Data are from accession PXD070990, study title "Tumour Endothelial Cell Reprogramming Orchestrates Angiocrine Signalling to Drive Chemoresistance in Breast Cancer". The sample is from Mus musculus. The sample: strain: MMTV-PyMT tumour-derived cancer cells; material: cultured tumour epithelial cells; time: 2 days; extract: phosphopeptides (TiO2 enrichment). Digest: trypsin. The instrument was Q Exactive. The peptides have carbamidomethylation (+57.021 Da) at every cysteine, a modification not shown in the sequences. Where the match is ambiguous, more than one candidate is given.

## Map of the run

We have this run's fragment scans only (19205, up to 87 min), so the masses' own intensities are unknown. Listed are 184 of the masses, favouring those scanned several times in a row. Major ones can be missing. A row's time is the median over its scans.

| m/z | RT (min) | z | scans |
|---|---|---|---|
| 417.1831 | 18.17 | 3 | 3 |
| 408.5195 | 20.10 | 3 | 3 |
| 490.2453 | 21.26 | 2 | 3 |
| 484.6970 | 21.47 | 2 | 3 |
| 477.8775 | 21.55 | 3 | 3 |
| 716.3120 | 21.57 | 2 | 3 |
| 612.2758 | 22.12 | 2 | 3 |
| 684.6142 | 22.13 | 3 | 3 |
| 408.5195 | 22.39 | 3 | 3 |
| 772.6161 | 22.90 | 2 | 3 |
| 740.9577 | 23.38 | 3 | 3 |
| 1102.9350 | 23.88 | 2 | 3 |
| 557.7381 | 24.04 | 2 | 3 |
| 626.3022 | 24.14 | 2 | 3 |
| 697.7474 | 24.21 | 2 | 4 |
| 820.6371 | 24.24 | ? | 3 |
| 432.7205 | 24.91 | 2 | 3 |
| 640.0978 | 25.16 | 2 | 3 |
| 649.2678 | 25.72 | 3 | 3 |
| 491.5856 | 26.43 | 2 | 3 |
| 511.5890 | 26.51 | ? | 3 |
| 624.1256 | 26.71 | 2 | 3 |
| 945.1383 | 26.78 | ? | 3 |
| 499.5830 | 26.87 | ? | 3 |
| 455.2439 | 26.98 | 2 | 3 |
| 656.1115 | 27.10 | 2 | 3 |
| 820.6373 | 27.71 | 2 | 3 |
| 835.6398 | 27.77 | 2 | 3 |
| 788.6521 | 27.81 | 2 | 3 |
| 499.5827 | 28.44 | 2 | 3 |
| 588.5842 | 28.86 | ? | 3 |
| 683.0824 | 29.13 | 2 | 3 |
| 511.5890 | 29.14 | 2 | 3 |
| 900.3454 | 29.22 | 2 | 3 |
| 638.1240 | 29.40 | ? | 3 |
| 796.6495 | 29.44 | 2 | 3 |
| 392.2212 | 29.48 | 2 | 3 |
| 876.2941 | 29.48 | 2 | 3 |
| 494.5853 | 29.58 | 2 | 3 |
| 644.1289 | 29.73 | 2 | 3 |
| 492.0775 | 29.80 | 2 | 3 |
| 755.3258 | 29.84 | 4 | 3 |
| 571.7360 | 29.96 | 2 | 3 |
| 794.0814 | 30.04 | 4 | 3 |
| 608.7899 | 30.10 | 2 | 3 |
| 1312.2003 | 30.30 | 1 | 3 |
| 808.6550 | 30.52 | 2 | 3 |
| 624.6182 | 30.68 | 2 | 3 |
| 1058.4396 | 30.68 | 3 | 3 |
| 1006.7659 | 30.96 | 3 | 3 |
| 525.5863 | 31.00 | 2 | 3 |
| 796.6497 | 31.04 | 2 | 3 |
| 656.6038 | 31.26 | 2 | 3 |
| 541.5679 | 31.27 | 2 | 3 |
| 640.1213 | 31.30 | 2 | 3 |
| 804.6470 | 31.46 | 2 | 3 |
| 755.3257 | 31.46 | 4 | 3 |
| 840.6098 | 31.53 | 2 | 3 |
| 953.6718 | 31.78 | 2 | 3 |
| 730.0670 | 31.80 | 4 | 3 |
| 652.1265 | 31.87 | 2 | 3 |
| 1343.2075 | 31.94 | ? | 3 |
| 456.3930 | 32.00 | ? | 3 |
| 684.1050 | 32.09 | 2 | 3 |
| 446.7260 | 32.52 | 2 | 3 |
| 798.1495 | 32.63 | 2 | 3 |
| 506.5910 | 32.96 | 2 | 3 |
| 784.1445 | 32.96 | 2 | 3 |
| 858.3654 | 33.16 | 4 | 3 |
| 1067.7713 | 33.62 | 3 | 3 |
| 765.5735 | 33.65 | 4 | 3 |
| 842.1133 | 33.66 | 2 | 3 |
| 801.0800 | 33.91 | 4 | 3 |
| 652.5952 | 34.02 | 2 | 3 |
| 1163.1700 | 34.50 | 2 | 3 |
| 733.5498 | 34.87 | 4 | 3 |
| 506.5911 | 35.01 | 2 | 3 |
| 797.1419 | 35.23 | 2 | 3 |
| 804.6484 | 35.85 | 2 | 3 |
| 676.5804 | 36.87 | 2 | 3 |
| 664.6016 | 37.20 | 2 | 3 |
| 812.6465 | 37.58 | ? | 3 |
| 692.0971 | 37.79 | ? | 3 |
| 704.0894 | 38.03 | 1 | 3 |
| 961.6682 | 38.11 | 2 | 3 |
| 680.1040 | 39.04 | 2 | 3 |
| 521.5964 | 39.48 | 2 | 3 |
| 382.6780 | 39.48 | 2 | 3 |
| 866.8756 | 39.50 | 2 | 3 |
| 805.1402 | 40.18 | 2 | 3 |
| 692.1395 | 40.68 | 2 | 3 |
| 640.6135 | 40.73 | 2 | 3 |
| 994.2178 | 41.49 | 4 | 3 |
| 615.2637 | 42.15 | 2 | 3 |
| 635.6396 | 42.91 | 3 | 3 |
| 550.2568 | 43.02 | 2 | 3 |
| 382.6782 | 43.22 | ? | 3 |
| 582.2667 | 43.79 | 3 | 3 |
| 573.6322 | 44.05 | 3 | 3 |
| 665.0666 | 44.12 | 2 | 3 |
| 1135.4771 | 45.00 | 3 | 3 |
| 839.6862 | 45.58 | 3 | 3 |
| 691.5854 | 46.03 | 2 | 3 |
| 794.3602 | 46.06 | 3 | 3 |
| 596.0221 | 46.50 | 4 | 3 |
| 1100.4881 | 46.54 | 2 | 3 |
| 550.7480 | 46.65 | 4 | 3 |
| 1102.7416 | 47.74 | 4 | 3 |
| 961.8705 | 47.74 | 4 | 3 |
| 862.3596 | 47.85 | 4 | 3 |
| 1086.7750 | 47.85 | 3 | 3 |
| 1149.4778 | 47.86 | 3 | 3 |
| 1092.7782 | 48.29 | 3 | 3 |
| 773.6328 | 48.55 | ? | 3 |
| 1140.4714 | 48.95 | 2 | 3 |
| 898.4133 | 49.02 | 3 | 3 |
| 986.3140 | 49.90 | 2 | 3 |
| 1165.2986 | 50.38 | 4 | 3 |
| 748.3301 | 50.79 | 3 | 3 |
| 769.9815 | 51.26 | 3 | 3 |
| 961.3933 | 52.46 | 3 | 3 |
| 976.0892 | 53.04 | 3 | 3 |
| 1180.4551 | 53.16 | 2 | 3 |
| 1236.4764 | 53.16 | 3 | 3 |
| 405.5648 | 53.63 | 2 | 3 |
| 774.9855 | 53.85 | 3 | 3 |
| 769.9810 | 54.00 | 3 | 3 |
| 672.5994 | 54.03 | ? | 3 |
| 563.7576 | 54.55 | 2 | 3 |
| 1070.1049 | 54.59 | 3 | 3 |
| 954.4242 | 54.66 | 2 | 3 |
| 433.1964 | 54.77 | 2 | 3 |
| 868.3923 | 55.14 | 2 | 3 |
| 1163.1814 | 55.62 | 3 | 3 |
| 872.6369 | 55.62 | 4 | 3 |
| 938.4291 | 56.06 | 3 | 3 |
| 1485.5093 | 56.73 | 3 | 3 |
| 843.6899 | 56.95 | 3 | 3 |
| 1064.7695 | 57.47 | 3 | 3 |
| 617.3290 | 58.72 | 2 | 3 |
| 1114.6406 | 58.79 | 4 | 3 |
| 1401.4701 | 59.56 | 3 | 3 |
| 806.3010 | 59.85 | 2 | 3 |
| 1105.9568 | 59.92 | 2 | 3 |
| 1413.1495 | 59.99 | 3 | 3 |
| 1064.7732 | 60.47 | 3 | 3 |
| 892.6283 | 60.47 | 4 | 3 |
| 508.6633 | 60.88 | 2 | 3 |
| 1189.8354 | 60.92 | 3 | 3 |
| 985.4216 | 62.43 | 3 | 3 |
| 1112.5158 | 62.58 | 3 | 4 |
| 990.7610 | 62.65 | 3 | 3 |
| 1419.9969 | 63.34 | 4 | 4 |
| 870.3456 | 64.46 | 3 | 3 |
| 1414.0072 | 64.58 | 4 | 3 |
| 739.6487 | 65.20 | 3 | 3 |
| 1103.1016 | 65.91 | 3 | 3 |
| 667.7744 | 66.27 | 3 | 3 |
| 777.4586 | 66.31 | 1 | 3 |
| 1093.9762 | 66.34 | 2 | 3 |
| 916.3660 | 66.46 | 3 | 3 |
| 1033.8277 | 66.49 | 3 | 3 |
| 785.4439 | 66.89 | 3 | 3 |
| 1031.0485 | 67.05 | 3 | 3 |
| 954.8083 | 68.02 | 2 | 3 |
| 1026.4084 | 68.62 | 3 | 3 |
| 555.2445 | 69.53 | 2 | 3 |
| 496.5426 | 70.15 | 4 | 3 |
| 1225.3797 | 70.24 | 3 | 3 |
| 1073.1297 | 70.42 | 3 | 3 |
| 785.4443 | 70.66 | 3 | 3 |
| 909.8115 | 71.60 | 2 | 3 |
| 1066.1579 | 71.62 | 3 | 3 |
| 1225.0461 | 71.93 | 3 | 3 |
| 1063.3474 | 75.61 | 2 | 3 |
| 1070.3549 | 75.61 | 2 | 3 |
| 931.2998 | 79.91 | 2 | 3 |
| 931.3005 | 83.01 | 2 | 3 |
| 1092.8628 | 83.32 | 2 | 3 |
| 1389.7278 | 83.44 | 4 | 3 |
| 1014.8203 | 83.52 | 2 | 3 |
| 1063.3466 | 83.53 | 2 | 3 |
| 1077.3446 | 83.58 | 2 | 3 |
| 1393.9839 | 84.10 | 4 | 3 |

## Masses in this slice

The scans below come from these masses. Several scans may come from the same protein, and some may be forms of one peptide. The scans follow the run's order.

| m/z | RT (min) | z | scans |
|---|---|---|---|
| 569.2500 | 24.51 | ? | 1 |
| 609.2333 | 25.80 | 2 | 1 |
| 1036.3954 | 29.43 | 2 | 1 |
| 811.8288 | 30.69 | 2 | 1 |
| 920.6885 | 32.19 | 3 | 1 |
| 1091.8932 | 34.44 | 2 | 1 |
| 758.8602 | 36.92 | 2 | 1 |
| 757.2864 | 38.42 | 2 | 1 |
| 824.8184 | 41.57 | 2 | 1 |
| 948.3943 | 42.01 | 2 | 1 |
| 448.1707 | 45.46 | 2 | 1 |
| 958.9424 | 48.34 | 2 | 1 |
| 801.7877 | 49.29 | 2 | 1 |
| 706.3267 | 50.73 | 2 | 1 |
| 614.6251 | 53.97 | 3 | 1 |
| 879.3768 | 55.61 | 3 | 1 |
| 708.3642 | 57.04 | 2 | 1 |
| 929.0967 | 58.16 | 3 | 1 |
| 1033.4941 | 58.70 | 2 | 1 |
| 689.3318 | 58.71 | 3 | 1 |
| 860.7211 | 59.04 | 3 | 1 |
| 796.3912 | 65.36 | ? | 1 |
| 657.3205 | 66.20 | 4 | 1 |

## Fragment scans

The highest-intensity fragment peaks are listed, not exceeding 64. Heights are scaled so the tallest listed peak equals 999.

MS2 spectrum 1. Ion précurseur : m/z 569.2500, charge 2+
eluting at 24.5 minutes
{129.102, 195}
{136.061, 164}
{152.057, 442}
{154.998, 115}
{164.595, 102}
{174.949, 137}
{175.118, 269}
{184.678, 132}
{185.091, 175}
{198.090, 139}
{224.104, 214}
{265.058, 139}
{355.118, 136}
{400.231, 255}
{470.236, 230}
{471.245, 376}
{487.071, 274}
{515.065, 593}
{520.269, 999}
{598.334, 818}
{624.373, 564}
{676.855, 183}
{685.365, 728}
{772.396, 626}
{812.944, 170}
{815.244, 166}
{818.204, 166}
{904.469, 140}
Interpreted peaks:
175.118,y1 +R
400.231,y3 +PQ
598.334,y5 +PT
685.365,y6 +S
772.396,y7 +S
265.058,b2 +S(ph)P
520.269,prec-H3PO4++
185.091,int SP
Best match: S(ph)PTSSPTPQR (prob. 80%); alternatively SPT(ph)SSPTPQR (prob. 15%)
From: Isoform 6 of Dynamin-1 (Dnm1, P39053-6) (or a close relative)

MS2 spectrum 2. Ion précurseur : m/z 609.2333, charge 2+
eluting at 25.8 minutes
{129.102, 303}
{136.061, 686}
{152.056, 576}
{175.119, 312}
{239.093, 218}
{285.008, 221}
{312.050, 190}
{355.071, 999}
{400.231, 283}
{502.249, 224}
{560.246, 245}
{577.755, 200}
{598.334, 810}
Interpreted peaks:
175.119,y1 +R
400.231,y3 +PQ
598.334,y5 +PT
560.246,prec-H3PO4++
Best match: S(ph)PTSS(ph)PTPQR (prob. 60%); alternatively S(ph)PTS(ph)SPTPQR (prob. 10%); alternatively SPTS(ph)S(ph)PTPQR (prob. 5%); alternatively S(ph)PT(ph)SSPTPQR (prob. 5%)
From: Isoform 6 of Dynamin-1 (Dnm1, P39053-6) (or a close relative)

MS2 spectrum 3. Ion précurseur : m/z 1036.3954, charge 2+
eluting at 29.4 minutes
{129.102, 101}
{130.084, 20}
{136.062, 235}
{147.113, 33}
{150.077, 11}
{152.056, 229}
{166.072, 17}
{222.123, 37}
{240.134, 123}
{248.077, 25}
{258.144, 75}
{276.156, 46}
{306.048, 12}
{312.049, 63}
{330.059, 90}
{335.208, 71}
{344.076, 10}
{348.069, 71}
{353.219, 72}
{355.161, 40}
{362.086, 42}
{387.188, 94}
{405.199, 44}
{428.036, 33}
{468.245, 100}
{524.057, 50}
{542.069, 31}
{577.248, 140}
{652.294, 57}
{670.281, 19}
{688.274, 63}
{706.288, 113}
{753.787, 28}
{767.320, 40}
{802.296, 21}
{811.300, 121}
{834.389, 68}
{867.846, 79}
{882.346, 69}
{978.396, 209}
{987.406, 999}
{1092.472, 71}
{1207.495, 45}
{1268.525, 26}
Interpreted peaks:
147.113,y1 +K
276.156,y2 +E
405.199,y3 +E
577.248,y5 +GD
706.288,y6 +E
834.389,y7 +K
1092.472,y9 +EE
1207.495,y10 +D
240.134,b2 +(pyro)-QK
353.219,b3 +I
468.245,b4 +D
129.102,y1-H2O
130.084,y1-NH3
258.144,y2-H2O
387.188,y3-H2O
688.274,y6-H2O
753.787,y13-H3PO4++
811.300,y14-H3PO4++
867.846,y15-H3PO4++
222.123,b2-H2O
335.208,b3-H2O
652.294,b6-H3PO4
767.320,b7-H3PO4
882.346,b8-H3PO4
1268.525,b11-H3PO4
987.406,prec-H3PO4++
Best match: (pyro)-QKIDS(ph)DDDEEKEGDEEK (prob. 99%)
From: Protein IWS1 homolog (Iws1, Q8C1D8)

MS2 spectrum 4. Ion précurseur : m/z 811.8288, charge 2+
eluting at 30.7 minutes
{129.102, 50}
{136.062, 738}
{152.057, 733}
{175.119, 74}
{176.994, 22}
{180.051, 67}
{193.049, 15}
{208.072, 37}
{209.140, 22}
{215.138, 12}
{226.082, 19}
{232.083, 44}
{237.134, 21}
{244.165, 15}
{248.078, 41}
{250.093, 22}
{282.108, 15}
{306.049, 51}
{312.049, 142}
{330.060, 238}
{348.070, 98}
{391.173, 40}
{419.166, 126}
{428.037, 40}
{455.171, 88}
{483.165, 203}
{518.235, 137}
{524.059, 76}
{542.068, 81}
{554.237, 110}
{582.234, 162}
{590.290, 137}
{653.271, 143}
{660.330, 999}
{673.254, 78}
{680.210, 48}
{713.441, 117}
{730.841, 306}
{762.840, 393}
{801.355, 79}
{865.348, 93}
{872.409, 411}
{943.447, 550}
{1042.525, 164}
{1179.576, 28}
Interpreted peaks:
175.119,y1 +R
660.330,y6
872.409,y8 +PD
943.447,y9 +A
1042.525,y10 +V
1179.576,y11 +H
590.290,y11++
680.210,b5
483.165,b4-H3PO4
582.234,b5-H3PO4
653.271,b6-H3PO4
865.348,b8-H3PO4
762.840,prec-H3PO4++
209.140,int HV-CO
237.134,int HV
Best match: S(ph)M(ox)EHVAPDPTGTER (prob. 90%)
From: RB1-inducible coiled-coil protein 1 (Rb1cc1, Q9ESK9)

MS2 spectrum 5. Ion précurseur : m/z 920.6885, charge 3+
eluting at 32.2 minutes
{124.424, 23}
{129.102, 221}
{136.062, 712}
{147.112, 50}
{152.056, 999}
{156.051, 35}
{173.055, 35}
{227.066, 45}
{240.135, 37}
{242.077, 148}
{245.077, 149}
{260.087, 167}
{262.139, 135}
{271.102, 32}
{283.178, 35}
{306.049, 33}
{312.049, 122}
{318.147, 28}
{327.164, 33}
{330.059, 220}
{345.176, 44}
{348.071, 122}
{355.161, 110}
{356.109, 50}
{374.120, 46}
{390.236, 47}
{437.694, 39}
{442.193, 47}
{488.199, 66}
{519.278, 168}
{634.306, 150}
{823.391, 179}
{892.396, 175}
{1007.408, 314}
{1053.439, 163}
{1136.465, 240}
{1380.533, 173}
Interpreted peaks:
147.112,y1 +K
262.139,y2 +D
390.236,y3 +K
519.278,y4 +E
634.306,y5 +D
892.396,y7 +EE
1007.408,y8 +D
1136.465,y9 +E
1053.439,y18++
173.055,b2 +N(deam)G
1380.533,b13
129.102,y1-H2O
437.694,y7-H2O++
242.077,b3-H3PO4
355.161,b4-H3PO4
283.178,int PGK
356.109,int EDE-H2O
374.120,int EDE
488.199,int DEKD
Best match: N(deam)GS(ph)LDSPGKQDAEDEEDEEDEKDK (prob. 90%)
From: Nuclear migration protein nudC (Nudc, O35685)

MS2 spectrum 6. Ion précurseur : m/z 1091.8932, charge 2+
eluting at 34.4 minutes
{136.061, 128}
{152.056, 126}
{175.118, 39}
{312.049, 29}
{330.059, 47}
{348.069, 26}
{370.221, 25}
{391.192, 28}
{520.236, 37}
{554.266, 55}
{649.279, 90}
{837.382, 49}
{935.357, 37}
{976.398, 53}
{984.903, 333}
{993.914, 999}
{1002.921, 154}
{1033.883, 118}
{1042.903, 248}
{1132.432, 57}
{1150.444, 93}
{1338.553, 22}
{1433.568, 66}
Interpreted peaks:
175.118,y1 +R
391.192,y3 +SE
520.236,y4 +E
649.279,y5 +E
1150.444,y9
370.221,b3 +NVR
1132.432,y9-H2O
1433.568,y12-H3PO4
554.266,b5-H3PO4
935.357,b8-H3PO4
1042.903,prec-H3PO4++
Best match: NVRS(ph)DVS(ph)DQEEDEESER (prob. 90%)
From: Pericentriolar material 1 protein (Pcm1, Q9R0L6)

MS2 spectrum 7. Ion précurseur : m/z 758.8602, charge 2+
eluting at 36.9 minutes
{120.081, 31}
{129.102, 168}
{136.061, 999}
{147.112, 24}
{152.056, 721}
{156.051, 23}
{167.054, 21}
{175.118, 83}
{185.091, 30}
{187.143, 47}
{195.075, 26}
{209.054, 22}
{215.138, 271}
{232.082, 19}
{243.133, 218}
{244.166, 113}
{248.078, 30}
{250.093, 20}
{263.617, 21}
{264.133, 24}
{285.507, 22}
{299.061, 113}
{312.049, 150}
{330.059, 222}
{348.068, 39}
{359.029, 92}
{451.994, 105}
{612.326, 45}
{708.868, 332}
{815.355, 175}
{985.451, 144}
Interpreted peaks:
147.112,y1 +K
244.166,y2 +P
815.355,y7
985.451,y9 +GI
243.133,b2 +IE
129.102,y1-H2O
215.138,a2
Best match: IESTTGITTTTS(ph)PK (prob. 65%); alternatively IESTTGITTT(ph)TSPK (prob. 5%); alternatively IESTTGITTTT(ph)SPK (prob. 5%)
From: RB1-inducible coiled-coil protein 1 (Rb1cc1, Q9ESK9), if the peptide is right

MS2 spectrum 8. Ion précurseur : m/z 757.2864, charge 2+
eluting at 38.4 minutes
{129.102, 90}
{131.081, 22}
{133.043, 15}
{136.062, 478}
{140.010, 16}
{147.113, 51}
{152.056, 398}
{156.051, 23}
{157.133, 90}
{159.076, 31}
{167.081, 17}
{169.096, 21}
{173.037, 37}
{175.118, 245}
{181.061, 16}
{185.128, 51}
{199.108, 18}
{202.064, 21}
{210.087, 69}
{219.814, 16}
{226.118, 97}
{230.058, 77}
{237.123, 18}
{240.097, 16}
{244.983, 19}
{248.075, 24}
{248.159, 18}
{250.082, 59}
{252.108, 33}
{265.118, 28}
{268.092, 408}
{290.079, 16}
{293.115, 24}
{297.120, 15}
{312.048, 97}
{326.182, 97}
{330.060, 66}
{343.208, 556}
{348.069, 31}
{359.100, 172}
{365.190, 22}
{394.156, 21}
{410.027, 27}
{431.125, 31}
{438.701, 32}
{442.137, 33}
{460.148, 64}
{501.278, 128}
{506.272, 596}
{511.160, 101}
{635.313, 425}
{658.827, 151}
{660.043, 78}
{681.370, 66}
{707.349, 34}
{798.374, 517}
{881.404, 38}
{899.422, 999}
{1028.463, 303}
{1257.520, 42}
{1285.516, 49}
Interpreted peaks:
175.118,y1 +R
343.208,y3 +PA
506.272,y4 +Y
635.313,y5 +E
798.374,y6 +Y
899.422,y7 +T
1028.463,y8 +E
159.076,b2 +AS
326.182,y3-NH3
881.404,y7-H2O
1257.520,y10-H3PO4
131.081,a2
169.096,int PA
237.123,int TY-CO
265.118,int TY
290.079,int CE
293.115,int YE
133.043,C(cam) immonium
Best match: ASS(ph)CETYEYPAR (prob. 95%)
From: GRB2-associated-binding protein 2 (Gab2, Q9Z1S8)

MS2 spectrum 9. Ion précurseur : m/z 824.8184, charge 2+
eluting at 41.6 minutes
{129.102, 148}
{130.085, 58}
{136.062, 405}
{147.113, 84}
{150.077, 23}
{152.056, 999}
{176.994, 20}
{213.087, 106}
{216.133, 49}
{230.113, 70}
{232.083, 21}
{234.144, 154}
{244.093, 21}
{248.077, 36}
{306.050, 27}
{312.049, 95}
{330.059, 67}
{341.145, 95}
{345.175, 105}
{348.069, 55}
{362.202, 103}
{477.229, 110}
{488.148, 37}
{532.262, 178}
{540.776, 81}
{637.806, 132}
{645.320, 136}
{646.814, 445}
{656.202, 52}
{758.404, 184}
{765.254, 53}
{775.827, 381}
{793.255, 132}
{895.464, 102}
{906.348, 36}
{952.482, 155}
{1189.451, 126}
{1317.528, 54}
Interpreted peaks: nothing assigned
Best match: no reliable match

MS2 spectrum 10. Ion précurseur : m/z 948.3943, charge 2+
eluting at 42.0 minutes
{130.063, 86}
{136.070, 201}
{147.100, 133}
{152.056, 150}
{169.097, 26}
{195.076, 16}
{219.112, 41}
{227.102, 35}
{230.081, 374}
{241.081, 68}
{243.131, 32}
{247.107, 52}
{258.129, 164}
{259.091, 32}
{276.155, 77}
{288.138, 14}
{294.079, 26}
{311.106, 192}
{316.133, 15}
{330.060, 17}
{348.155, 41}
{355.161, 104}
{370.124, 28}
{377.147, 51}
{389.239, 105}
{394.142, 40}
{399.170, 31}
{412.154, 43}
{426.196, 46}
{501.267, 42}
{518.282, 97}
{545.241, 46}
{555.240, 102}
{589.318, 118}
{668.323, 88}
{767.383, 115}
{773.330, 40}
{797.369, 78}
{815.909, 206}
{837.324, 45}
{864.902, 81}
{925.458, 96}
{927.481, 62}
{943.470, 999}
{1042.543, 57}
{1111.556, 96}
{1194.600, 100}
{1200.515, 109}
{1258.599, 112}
Interpreted peaks:
276.155,y2 +EK
389.239,y3 +L
518.282,y4 +E
589.318,y5 +A
943.470,y8 +PEQ
1042.543,y9 +V
311.106,b2 +YM(ox)
412.154,b3 +T
925.458,y8-H2O
1111.556,y10-H3PO4
1258.599,y11-H3PO4
247.107,b2-CH4SO
348.155,b3-CH4SO
394.142,b3-H2O
227.102,int PE
355.161,int PEQ
377.147,int M(ox)TQ
426.196,int PEQA
555.240,int PEQAE
668.323,int PEQAEL
Best match: YM(ox)TQM(ox)S(ph)VPEQAELEK (prob. 99%)
From: Pericentriolar material 1 protein (Pcm1, Q9R0L6)

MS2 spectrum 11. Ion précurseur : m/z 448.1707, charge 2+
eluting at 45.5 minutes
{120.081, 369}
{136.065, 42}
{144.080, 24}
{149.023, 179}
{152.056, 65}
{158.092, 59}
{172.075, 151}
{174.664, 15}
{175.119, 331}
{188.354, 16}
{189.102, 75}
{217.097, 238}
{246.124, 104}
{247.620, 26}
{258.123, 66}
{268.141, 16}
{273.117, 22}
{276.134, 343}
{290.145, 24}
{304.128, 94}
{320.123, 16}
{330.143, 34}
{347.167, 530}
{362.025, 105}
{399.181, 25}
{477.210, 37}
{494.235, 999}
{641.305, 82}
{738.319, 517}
Interpreted peaks:
175.119,y1 +R
290.145,y2 +D
347.167,y3 +G
494.235,y4 +F
247.620,y4++
641.305,y5 +F
158.092,y1-NH3
273.117,y2-NH3
330.143,y3-NH3
477.210,y4-NH3
304.128,b3-H3PO4
399.181,prec-H3PO4++
320.123,int FGD
120.081,F immonium
Best match: SS(ph)FFGDR (prob. 60%); alternatively S(ph)SFFGDR (prob. 35%)
From: ATP-dependent RNA helicase DDX3X (Ddx3x, Q62167)

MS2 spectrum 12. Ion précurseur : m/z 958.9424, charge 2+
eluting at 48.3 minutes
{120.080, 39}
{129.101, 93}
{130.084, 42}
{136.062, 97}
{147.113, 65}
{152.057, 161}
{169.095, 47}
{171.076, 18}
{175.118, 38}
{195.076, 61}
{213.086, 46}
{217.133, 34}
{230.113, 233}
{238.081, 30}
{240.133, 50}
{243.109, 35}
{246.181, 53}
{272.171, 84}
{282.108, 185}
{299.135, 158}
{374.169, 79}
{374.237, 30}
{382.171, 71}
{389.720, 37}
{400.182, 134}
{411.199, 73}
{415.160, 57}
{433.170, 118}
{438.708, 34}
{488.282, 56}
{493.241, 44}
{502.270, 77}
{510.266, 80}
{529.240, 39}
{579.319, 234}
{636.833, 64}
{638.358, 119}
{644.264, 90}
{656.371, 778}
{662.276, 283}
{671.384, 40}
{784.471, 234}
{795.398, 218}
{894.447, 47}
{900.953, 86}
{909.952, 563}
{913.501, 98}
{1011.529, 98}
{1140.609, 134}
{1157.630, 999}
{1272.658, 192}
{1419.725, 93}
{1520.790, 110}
Interpreted peaks:
147.113,y1 +K
246.181,y2 +V
374.237,y3 +Q
488.282,y4 +N
656.371,y6 +PA
784.471,y7 +K
913.501,y8 +E
1157.630,y10 +PF
579.319,y10++
1272.658,y11 +D
636.833,y11++
1419.725,y12 +F
230.113,b2 +TQ
129.101,y1-H2O
130.084,y1-NH3
1140.609,y10-NH3
795.398,y14-H3PO4++
213.086,b2-NH3
299.135,b3-H3PO4
400.182,b4-H3PO4
662.276,b6-H3PO4
909.952,prec-H3PO4++
169.095,int PA
243.109,int NQ
374.169,int PFE
411.199,int PANQ
510.266,int PANQV
120.080,F immonium
Best match: TQS(ph)TFDPFEKPANQVK (prob. 95%)
From: Cyclin-dependent kinase 14 (Cdk14, O35495)

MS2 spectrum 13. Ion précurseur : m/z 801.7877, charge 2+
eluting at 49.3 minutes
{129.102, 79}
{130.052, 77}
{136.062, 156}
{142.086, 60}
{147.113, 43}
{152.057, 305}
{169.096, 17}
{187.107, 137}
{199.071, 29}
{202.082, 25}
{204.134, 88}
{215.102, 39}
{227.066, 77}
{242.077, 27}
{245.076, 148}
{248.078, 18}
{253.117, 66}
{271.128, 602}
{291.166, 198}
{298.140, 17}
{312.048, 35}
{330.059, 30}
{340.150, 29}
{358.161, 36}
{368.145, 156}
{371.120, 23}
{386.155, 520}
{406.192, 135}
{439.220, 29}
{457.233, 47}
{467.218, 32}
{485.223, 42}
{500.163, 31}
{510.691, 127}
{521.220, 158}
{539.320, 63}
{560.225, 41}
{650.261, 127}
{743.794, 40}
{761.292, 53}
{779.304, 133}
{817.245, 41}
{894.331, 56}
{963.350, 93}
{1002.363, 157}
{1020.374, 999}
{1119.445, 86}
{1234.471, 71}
Interpreted peaks:
147.113,y1 +K
204.134,y2 +G
245.076,b2 +ED
129.102,y1-H2O
187.107,y2-NH3
227.066,b2-H2O
Best match: EDEQEEET(ph)EAEGK (prob. 50%)
From: Sodium/potassium/calcium exchanger 1 (Slc24a1, Q91WD8), if the peptide is right

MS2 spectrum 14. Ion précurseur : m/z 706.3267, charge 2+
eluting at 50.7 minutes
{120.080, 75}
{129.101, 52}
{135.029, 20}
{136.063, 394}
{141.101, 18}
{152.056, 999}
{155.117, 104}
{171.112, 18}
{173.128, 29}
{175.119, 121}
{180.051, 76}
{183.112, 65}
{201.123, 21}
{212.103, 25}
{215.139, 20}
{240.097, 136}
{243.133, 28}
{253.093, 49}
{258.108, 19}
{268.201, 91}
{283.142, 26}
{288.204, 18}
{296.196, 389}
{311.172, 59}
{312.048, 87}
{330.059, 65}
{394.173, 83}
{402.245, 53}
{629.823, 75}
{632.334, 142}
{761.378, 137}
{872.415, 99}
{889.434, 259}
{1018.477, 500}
Interpreted peaks:
175.119,y1 +R
288.204,y2 +L
402.245,y3 +N
632.334,y5 +TE
761.378,y6 +E
889.434,y7 +Q
1018.477,y8 +E
394.173,b3 +S(ph)LL
872.415,y7-NH3
183.112,b2-H3PO4
296.196,b3-H3PO4
253.093,a2
215.139,int LE-CO
240.097,int EQ-H2O
243.133,int LE
258.108,int EQ
Best match: S(ph)LLEQETENLR (prob. 99%)
From: RB1-inducible coiled-coil protein 1 (Rb1cc1, Q9ESK9)

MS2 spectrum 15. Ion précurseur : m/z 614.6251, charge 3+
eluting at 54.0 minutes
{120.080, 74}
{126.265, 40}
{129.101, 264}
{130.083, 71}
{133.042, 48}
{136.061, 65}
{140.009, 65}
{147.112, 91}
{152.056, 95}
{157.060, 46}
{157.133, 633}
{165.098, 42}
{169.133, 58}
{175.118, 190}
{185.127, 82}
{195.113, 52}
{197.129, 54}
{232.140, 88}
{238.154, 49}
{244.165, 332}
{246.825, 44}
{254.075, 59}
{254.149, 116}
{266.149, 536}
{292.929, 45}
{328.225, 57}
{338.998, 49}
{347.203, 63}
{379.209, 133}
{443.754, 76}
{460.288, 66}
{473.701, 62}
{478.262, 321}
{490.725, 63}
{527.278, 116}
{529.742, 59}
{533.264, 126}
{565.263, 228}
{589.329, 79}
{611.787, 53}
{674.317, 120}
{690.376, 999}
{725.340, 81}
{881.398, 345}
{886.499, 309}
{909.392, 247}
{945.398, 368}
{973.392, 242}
Interpreted peaks: nothing assigned
Best match: unassigned

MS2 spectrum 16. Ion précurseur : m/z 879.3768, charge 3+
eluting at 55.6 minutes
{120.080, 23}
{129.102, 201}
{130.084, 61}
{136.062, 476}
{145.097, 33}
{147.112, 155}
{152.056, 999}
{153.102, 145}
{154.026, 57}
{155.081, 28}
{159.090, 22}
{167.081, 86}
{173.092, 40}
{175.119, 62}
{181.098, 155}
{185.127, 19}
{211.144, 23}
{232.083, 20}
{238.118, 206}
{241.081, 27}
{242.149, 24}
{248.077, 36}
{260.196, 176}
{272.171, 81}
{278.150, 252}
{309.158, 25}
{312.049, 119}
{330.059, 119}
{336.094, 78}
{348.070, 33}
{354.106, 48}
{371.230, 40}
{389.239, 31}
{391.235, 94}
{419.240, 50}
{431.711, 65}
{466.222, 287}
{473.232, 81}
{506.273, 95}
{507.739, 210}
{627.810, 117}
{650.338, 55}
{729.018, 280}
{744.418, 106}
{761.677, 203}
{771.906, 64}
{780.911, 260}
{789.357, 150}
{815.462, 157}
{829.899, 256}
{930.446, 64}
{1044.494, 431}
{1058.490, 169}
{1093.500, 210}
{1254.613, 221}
Interpreted peaks:
147.112,y1 +K
260.196,y2 +L
389.239,y3 +E
744.418,y6 +NLQ
815.462,y7 +A
1058.490,y8 +Y(ph)
1254.613,y10 +PV
627.810,y10++
761.677,y19+++
173.092,b2 +AT
354.106,b3 +T(ph)
129.102,y1-H2O
130.084,y1-NH3
371.230,y3-H2O
1044.494,y18-H3PO4++
155.081,b2-H2O
336.094,b3-H2O
145.097,a2
309.158,int PPN
650.338,int PPNQGR
Best match: ATT(ph)PPNQGRPDS(ph)PVY(ph)ANLQELK (prob. 80%); alternatively AT(ph)TPPNQGRPDS(ph)PVY(ph)ANLQELK (prob. 10%)
From: Rho GTPase-activating protein 12 (Arhgap12, Q8C0D4)

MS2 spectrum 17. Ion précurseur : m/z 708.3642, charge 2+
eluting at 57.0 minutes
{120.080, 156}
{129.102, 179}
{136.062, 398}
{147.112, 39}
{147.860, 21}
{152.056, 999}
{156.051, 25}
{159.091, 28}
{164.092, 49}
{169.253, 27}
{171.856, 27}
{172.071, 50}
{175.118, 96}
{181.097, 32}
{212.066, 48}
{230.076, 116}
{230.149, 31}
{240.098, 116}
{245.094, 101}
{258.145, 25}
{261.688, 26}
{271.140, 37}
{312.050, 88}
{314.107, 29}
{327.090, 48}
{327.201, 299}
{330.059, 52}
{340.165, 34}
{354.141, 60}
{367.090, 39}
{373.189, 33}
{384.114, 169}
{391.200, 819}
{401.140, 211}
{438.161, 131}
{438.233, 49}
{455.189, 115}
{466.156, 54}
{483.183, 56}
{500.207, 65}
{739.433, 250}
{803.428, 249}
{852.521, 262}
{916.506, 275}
Interpreted peaks:
147.112,y1 +K
391.200,y3 +PM(ox)
803.428,y7
916.506,y8 +I
230.076,b2 +DN
401.140,b4 +NG
500.207,b5 +V
129.102,y1-H2O
230.149,y2-CH4SO
327.201,y3-CH4SO
373.189,y3-H2O
739.433,y7-CH4SO
212.066,b2-H2O
327.090,b3-NH3
384.114,b4-NH3
483.183,b5-NH3
271.140,int NGV
Best match: DNNGVIGLLEPM(ox)K (prob. 95%)
From: Regulator of chromosome condensation (Rcc1, Q8VE37)

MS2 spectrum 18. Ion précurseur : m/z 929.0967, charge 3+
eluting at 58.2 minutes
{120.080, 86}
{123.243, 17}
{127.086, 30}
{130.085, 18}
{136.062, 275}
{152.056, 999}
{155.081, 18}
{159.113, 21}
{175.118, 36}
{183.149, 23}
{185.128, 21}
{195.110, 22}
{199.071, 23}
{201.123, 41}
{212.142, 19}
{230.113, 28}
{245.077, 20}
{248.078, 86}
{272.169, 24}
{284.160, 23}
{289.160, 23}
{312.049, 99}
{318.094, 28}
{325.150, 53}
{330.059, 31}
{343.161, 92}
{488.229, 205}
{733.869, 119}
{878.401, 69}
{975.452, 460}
Interpreted peaks:
175.118,y1 +R
289.160,y3 +GG
878.401,y8
975.452,y9 +P
488.229,y9++
733.869,y14++
325.150,y6-NH3++
120.080,F immonium
Best match: AGSGEDPVLAPSGT(ph)PPPSIPPDETFGGR (prob. 40%); alternatively AGS(ph)GEDPVLAPSGTPPPSIPPDETFGGR (prob. 10%); alternatively AGSGEDPVLAPS(ph)GTPPPSIPPDETFGGR (prob. 10%)
From: Proline-, glutamic acid- and leucine-rich protein 1 (Pelp1, Q9DBD5), if the peptide is right

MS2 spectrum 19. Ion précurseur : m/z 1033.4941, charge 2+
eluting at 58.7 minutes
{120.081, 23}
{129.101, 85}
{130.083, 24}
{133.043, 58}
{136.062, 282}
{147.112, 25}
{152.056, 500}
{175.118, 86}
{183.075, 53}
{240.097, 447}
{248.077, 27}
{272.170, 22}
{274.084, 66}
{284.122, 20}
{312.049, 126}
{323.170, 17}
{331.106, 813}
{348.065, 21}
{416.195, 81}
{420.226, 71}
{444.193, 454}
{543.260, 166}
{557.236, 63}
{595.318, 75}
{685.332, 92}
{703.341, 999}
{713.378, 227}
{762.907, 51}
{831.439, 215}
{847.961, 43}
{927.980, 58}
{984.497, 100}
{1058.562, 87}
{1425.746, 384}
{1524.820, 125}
Interpreted peaks:
147.112,y1 +K
420.226,y3 +CL
703.341,y6 +PGE
831.439,y7 +K
1058.562,y9 +NL
274.084,b2 +(ac)-AC
331.106,b3 +G
444.193,b4 +L
543.260,b5 +V
129.101,y1-H2O
685.332,y6-H2O
1425.746,y13-H3PO4
713.378,y13-H3PO4++
1524.820,y14-H3PO4
762.907,y14-H3PO4++
847.961,y16-H3PO4++
927.980,y17-H3PO4++
416.195,a4
984.497,prec-H3PO4++
284.122,int PGE
557.236,int PGECL
133.043,C(cam) immonium
Best match: (ac)-ACGLVAS(ph)NLNLKPGECLK (prob. 99%)
From: Galectin-1 (Lgals1, P16045)

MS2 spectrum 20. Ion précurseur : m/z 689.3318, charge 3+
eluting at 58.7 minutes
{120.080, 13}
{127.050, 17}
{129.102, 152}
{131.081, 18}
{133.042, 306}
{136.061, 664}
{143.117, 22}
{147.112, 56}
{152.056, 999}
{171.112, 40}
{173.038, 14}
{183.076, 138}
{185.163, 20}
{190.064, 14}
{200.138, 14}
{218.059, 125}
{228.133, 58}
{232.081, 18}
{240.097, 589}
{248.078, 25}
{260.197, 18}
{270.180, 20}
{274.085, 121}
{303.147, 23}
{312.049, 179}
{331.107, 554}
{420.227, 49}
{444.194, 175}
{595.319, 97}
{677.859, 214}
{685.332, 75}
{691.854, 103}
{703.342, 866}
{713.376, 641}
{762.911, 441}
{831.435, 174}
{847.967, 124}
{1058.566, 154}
The same neutral mass as scan 19, in a different charge state and at about the same time. Recurring here: that scan's b2, b3, b4, y1, y3, y6, y7 and y9.
Interpreted peaks:
147.112,y1 +K
260.197,y2 +L
420.227,y3 +C
703.342,y6 +PGE
831.435,y7 +K
1058.566,y9 +NL
274.085,b2 +(ac)-AC
331.107,b3 +G
444.194,b4 +L
129.102,y1-H2O
685.332,y6-H2O
677.859,y12-H3PO4++
713.376,y13-H3PO4++
762.911,y14-H3PO4++
847.967,y16-H3PO4++
143.117,int GL-CO
171.112,int GL
190.064,int CG-CO
200.138,int NL-CO
218.059,int CG
228.133,int NL
270.180,int GLV
133.042,C(cam) immonium
Best match: (ac)-ACGLVAS(ph)NLNLKPGECLK (prob. 99%)
From: Galectin-1 (Lgals1, P16045)

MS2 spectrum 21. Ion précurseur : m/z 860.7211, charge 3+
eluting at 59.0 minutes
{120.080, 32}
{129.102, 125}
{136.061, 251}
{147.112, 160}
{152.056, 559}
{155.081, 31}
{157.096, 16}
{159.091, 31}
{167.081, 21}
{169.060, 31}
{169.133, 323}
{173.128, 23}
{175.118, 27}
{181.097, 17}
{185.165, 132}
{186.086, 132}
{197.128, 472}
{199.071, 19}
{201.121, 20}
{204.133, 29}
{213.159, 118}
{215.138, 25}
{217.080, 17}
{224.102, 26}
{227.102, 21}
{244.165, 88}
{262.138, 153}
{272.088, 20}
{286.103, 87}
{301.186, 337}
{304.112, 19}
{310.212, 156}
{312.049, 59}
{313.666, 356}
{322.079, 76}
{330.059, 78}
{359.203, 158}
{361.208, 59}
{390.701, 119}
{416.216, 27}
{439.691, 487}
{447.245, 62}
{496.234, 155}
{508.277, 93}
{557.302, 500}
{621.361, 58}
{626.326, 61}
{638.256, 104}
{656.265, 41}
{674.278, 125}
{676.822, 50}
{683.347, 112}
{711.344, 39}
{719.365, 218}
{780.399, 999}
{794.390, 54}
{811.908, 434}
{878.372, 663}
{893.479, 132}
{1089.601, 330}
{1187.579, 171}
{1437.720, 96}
Interpreted peaks:
175.118,y1 +R
359.203,y3 +PS
557.302,y5 +PT
878.372,y8 +PGS(ph)
439.691,y8++
496.234,y9++ +L
1187.579,y11 +PV
217.080,b2 +ES
304.112,b3 +S
674.278,b6 +PSW
626.326,y6-H3PO4
313.666,y6-H3PO4++
683.347,y7-H3PO4
780.399,y8-H3PO4
390.701,y8-H3PO4++
893.479,y9-H3PO4
447.245,y9-H3PO4++
1089.601,y11-H3PO4
199.071,b2-H2O
286.103,b3-H2O
656.265,b6-H2O
155.081,int PG
169.133,int PV-CO
173.128,int SL-CO
185.165,int VL-CO
197.128,int PV
201.121,int SL
213.159,int VL
227.102,int EP
310.212,int PVL
322.079,int PGS(ph)
159.091,W immonium
Best match: ESSPSWSTDSSLEPVLPGS(ph)PTPSR (prob. 90%)
From: LIM domain-containing protein 1 (Limd1, Q9QXD8)

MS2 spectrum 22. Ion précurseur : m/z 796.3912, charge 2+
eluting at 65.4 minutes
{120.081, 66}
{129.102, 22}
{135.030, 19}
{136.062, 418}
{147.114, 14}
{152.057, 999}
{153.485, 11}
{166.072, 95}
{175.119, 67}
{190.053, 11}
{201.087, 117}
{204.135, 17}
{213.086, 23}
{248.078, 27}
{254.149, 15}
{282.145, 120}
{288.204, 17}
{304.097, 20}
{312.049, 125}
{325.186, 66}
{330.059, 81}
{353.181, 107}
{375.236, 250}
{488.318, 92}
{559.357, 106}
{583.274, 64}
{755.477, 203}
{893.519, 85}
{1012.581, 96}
Interpreted peaks:
175.119,y1 +R
288.204,y2 +L
375.236,y3 +S
488.318,y4 +I
559.357,y5 +A
755.477,y7 +PV
282.145,b3 +(pyro)-QGL
353.181,b4 +A
583.274,b6 +ET
1012.581,y10-H3PO4
254.149,a3
325.186,a4
Best match: (pyro)-QGLAETSS(ph)PVAISLR (prob. 75%); alternatively (pyro)-QGLAETS(ph)SPVAISLR (prob. 20%)
From: Pericentriolar material 1 protein (Pcm1, Q9R0L6)

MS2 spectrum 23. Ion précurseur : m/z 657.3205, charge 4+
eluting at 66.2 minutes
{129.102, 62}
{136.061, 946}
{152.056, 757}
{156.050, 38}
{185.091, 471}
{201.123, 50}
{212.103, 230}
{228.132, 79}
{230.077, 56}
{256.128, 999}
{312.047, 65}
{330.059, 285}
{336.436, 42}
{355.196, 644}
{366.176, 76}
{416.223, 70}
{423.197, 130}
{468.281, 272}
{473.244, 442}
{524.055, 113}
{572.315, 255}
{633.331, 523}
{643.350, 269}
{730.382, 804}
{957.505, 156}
Interpreted peaks:
416.223,y4
473.244,y5 +G
572.315,y6 +V
643.350,y7 +A
730.382,y8 +S
957.505,y11 +GGL
633.331,y15++
185.091,b2 +(ac)-AA
256.128,b3 +A
355.196,b4 +V
468.281,b5 +L
228.132,a3
201.123,int LS
212.103,int PGG
366.176,int PGGPG
423.197,int PGGPGG
Best match: (ac)-AAAVLSGASAGS(ph)PAGAPGGPGGLSAVGSGPR (prob. 60%); alternatively (ac)-AAAVLSGAS(ph)AGSPAGAPGGPGGLSAVGSGPR (prob. 20%); alternatively (ac)-AAAVLS(ph)GASAGSPAGAPGGPGGLSAVGSGPR (prob. 10%)
From: Proline-, glutamic acid- and leucine-rich protein 1 (Pelp1, Q9DBD5)

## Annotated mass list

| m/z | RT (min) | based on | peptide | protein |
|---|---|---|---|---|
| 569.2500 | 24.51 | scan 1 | S(ph)PTSSPTPQR (site uncertain) | Dnm1 (or a close relative) |
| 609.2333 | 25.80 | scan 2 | S(ph)PTSS(ph)PTPQR (site uncertain) | Dnm1 (or a close relative) |
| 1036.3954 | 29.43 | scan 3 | (pyro)-QKIDS(ph)DDDEEKEGDEEK | Iws1 |
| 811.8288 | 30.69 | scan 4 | S(ph)M(ox)EHVAPDPTGTER | Rb1cc1 |
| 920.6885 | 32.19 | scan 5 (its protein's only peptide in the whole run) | N(deam)GS(ph)LDSPGKQDAEDEEDEEDEKDK | Nudc (rests on one peptide) |
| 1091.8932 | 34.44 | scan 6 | NVRS(ph)DVS(ph)DQEEDEESER | Pcm1 |
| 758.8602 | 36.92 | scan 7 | IESTTGITTTTS(ph)PK (uncertain) | Rb1cc1, if the peptide is right |
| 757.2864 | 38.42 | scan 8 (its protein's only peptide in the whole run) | ASS(ph)CETYEYPAR | Gab2 (rests on one peptide) |
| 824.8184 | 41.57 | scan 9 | unknown | - |
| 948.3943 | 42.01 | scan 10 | YM(ox)TQM(ox)S(ph)VPEQAELEK | Pcm1 |
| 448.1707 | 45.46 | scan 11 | SS(ph)FFGDR (site uncertain) | Ddx3x |
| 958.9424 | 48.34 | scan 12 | TQS(ph)TFDPFEKPANQVK | Cdk14 |
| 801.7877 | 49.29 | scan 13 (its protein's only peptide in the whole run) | EDEQEEET(ph)EAEGK (only a guess) | Slc24a1, if the peptide is right (rests on one peptide) |
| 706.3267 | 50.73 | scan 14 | S(ph)LLEQETENLR | Rb1cc1 |
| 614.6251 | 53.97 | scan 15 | unknown | - |
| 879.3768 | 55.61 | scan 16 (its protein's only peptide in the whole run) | ATT(ph)PPNQGRPDS(ph)PVY(ph)ANLQELK (site uncertain) | Arhgap12 (rests on one peptide) |
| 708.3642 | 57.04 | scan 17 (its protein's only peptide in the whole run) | DNNGVIGLLEPM(ox)K | Rcc1 (rests on one peptide) |
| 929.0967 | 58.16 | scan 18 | AGSGEDPVLAPSGT(ph)PPPSIPPDETFGGR (only a guess) | Pelp1, if the peptide is right |
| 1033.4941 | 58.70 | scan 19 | (ac)-ACGLVAS(ph)NLNLKPGECLK | Lgals1 |
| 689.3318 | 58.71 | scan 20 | (ac)-ACGLVAS(ph)NLNLKPGECLK | Lgals1 |
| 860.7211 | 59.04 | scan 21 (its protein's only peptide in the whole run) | ESSPSWSTDSSLEPVLPGS(ph)PTPSR | Limd1 (rests on one peptide) |
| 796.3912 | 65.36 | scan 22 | (pyro)-QGLAETSS(ph)PVAISLR (site uncertain) | Pcm1 |
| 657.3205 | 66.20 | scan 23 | (ac)-AAAVLSGASAGS(ph)PAGAPGGPGGLSAVGSGPR (site uncertain) | Pelp1 |

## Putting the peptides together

- Scans 4 and 14: 2 peptides of RB1-inducible coiled-coil protein 1 (Rb1cc1, Q9ESK9). These scans cover residues 261-274 and 1087-1097 of its 1588 residues. Scan 7 may belong here too.
- Scans 6, 10 and 22: 3 peptides of Pericentriolar material 1 protein (Pcm1, Q9R0L6). These scans cover residues 88-102, 852-866 and 1763-1779 of its 2025 residues.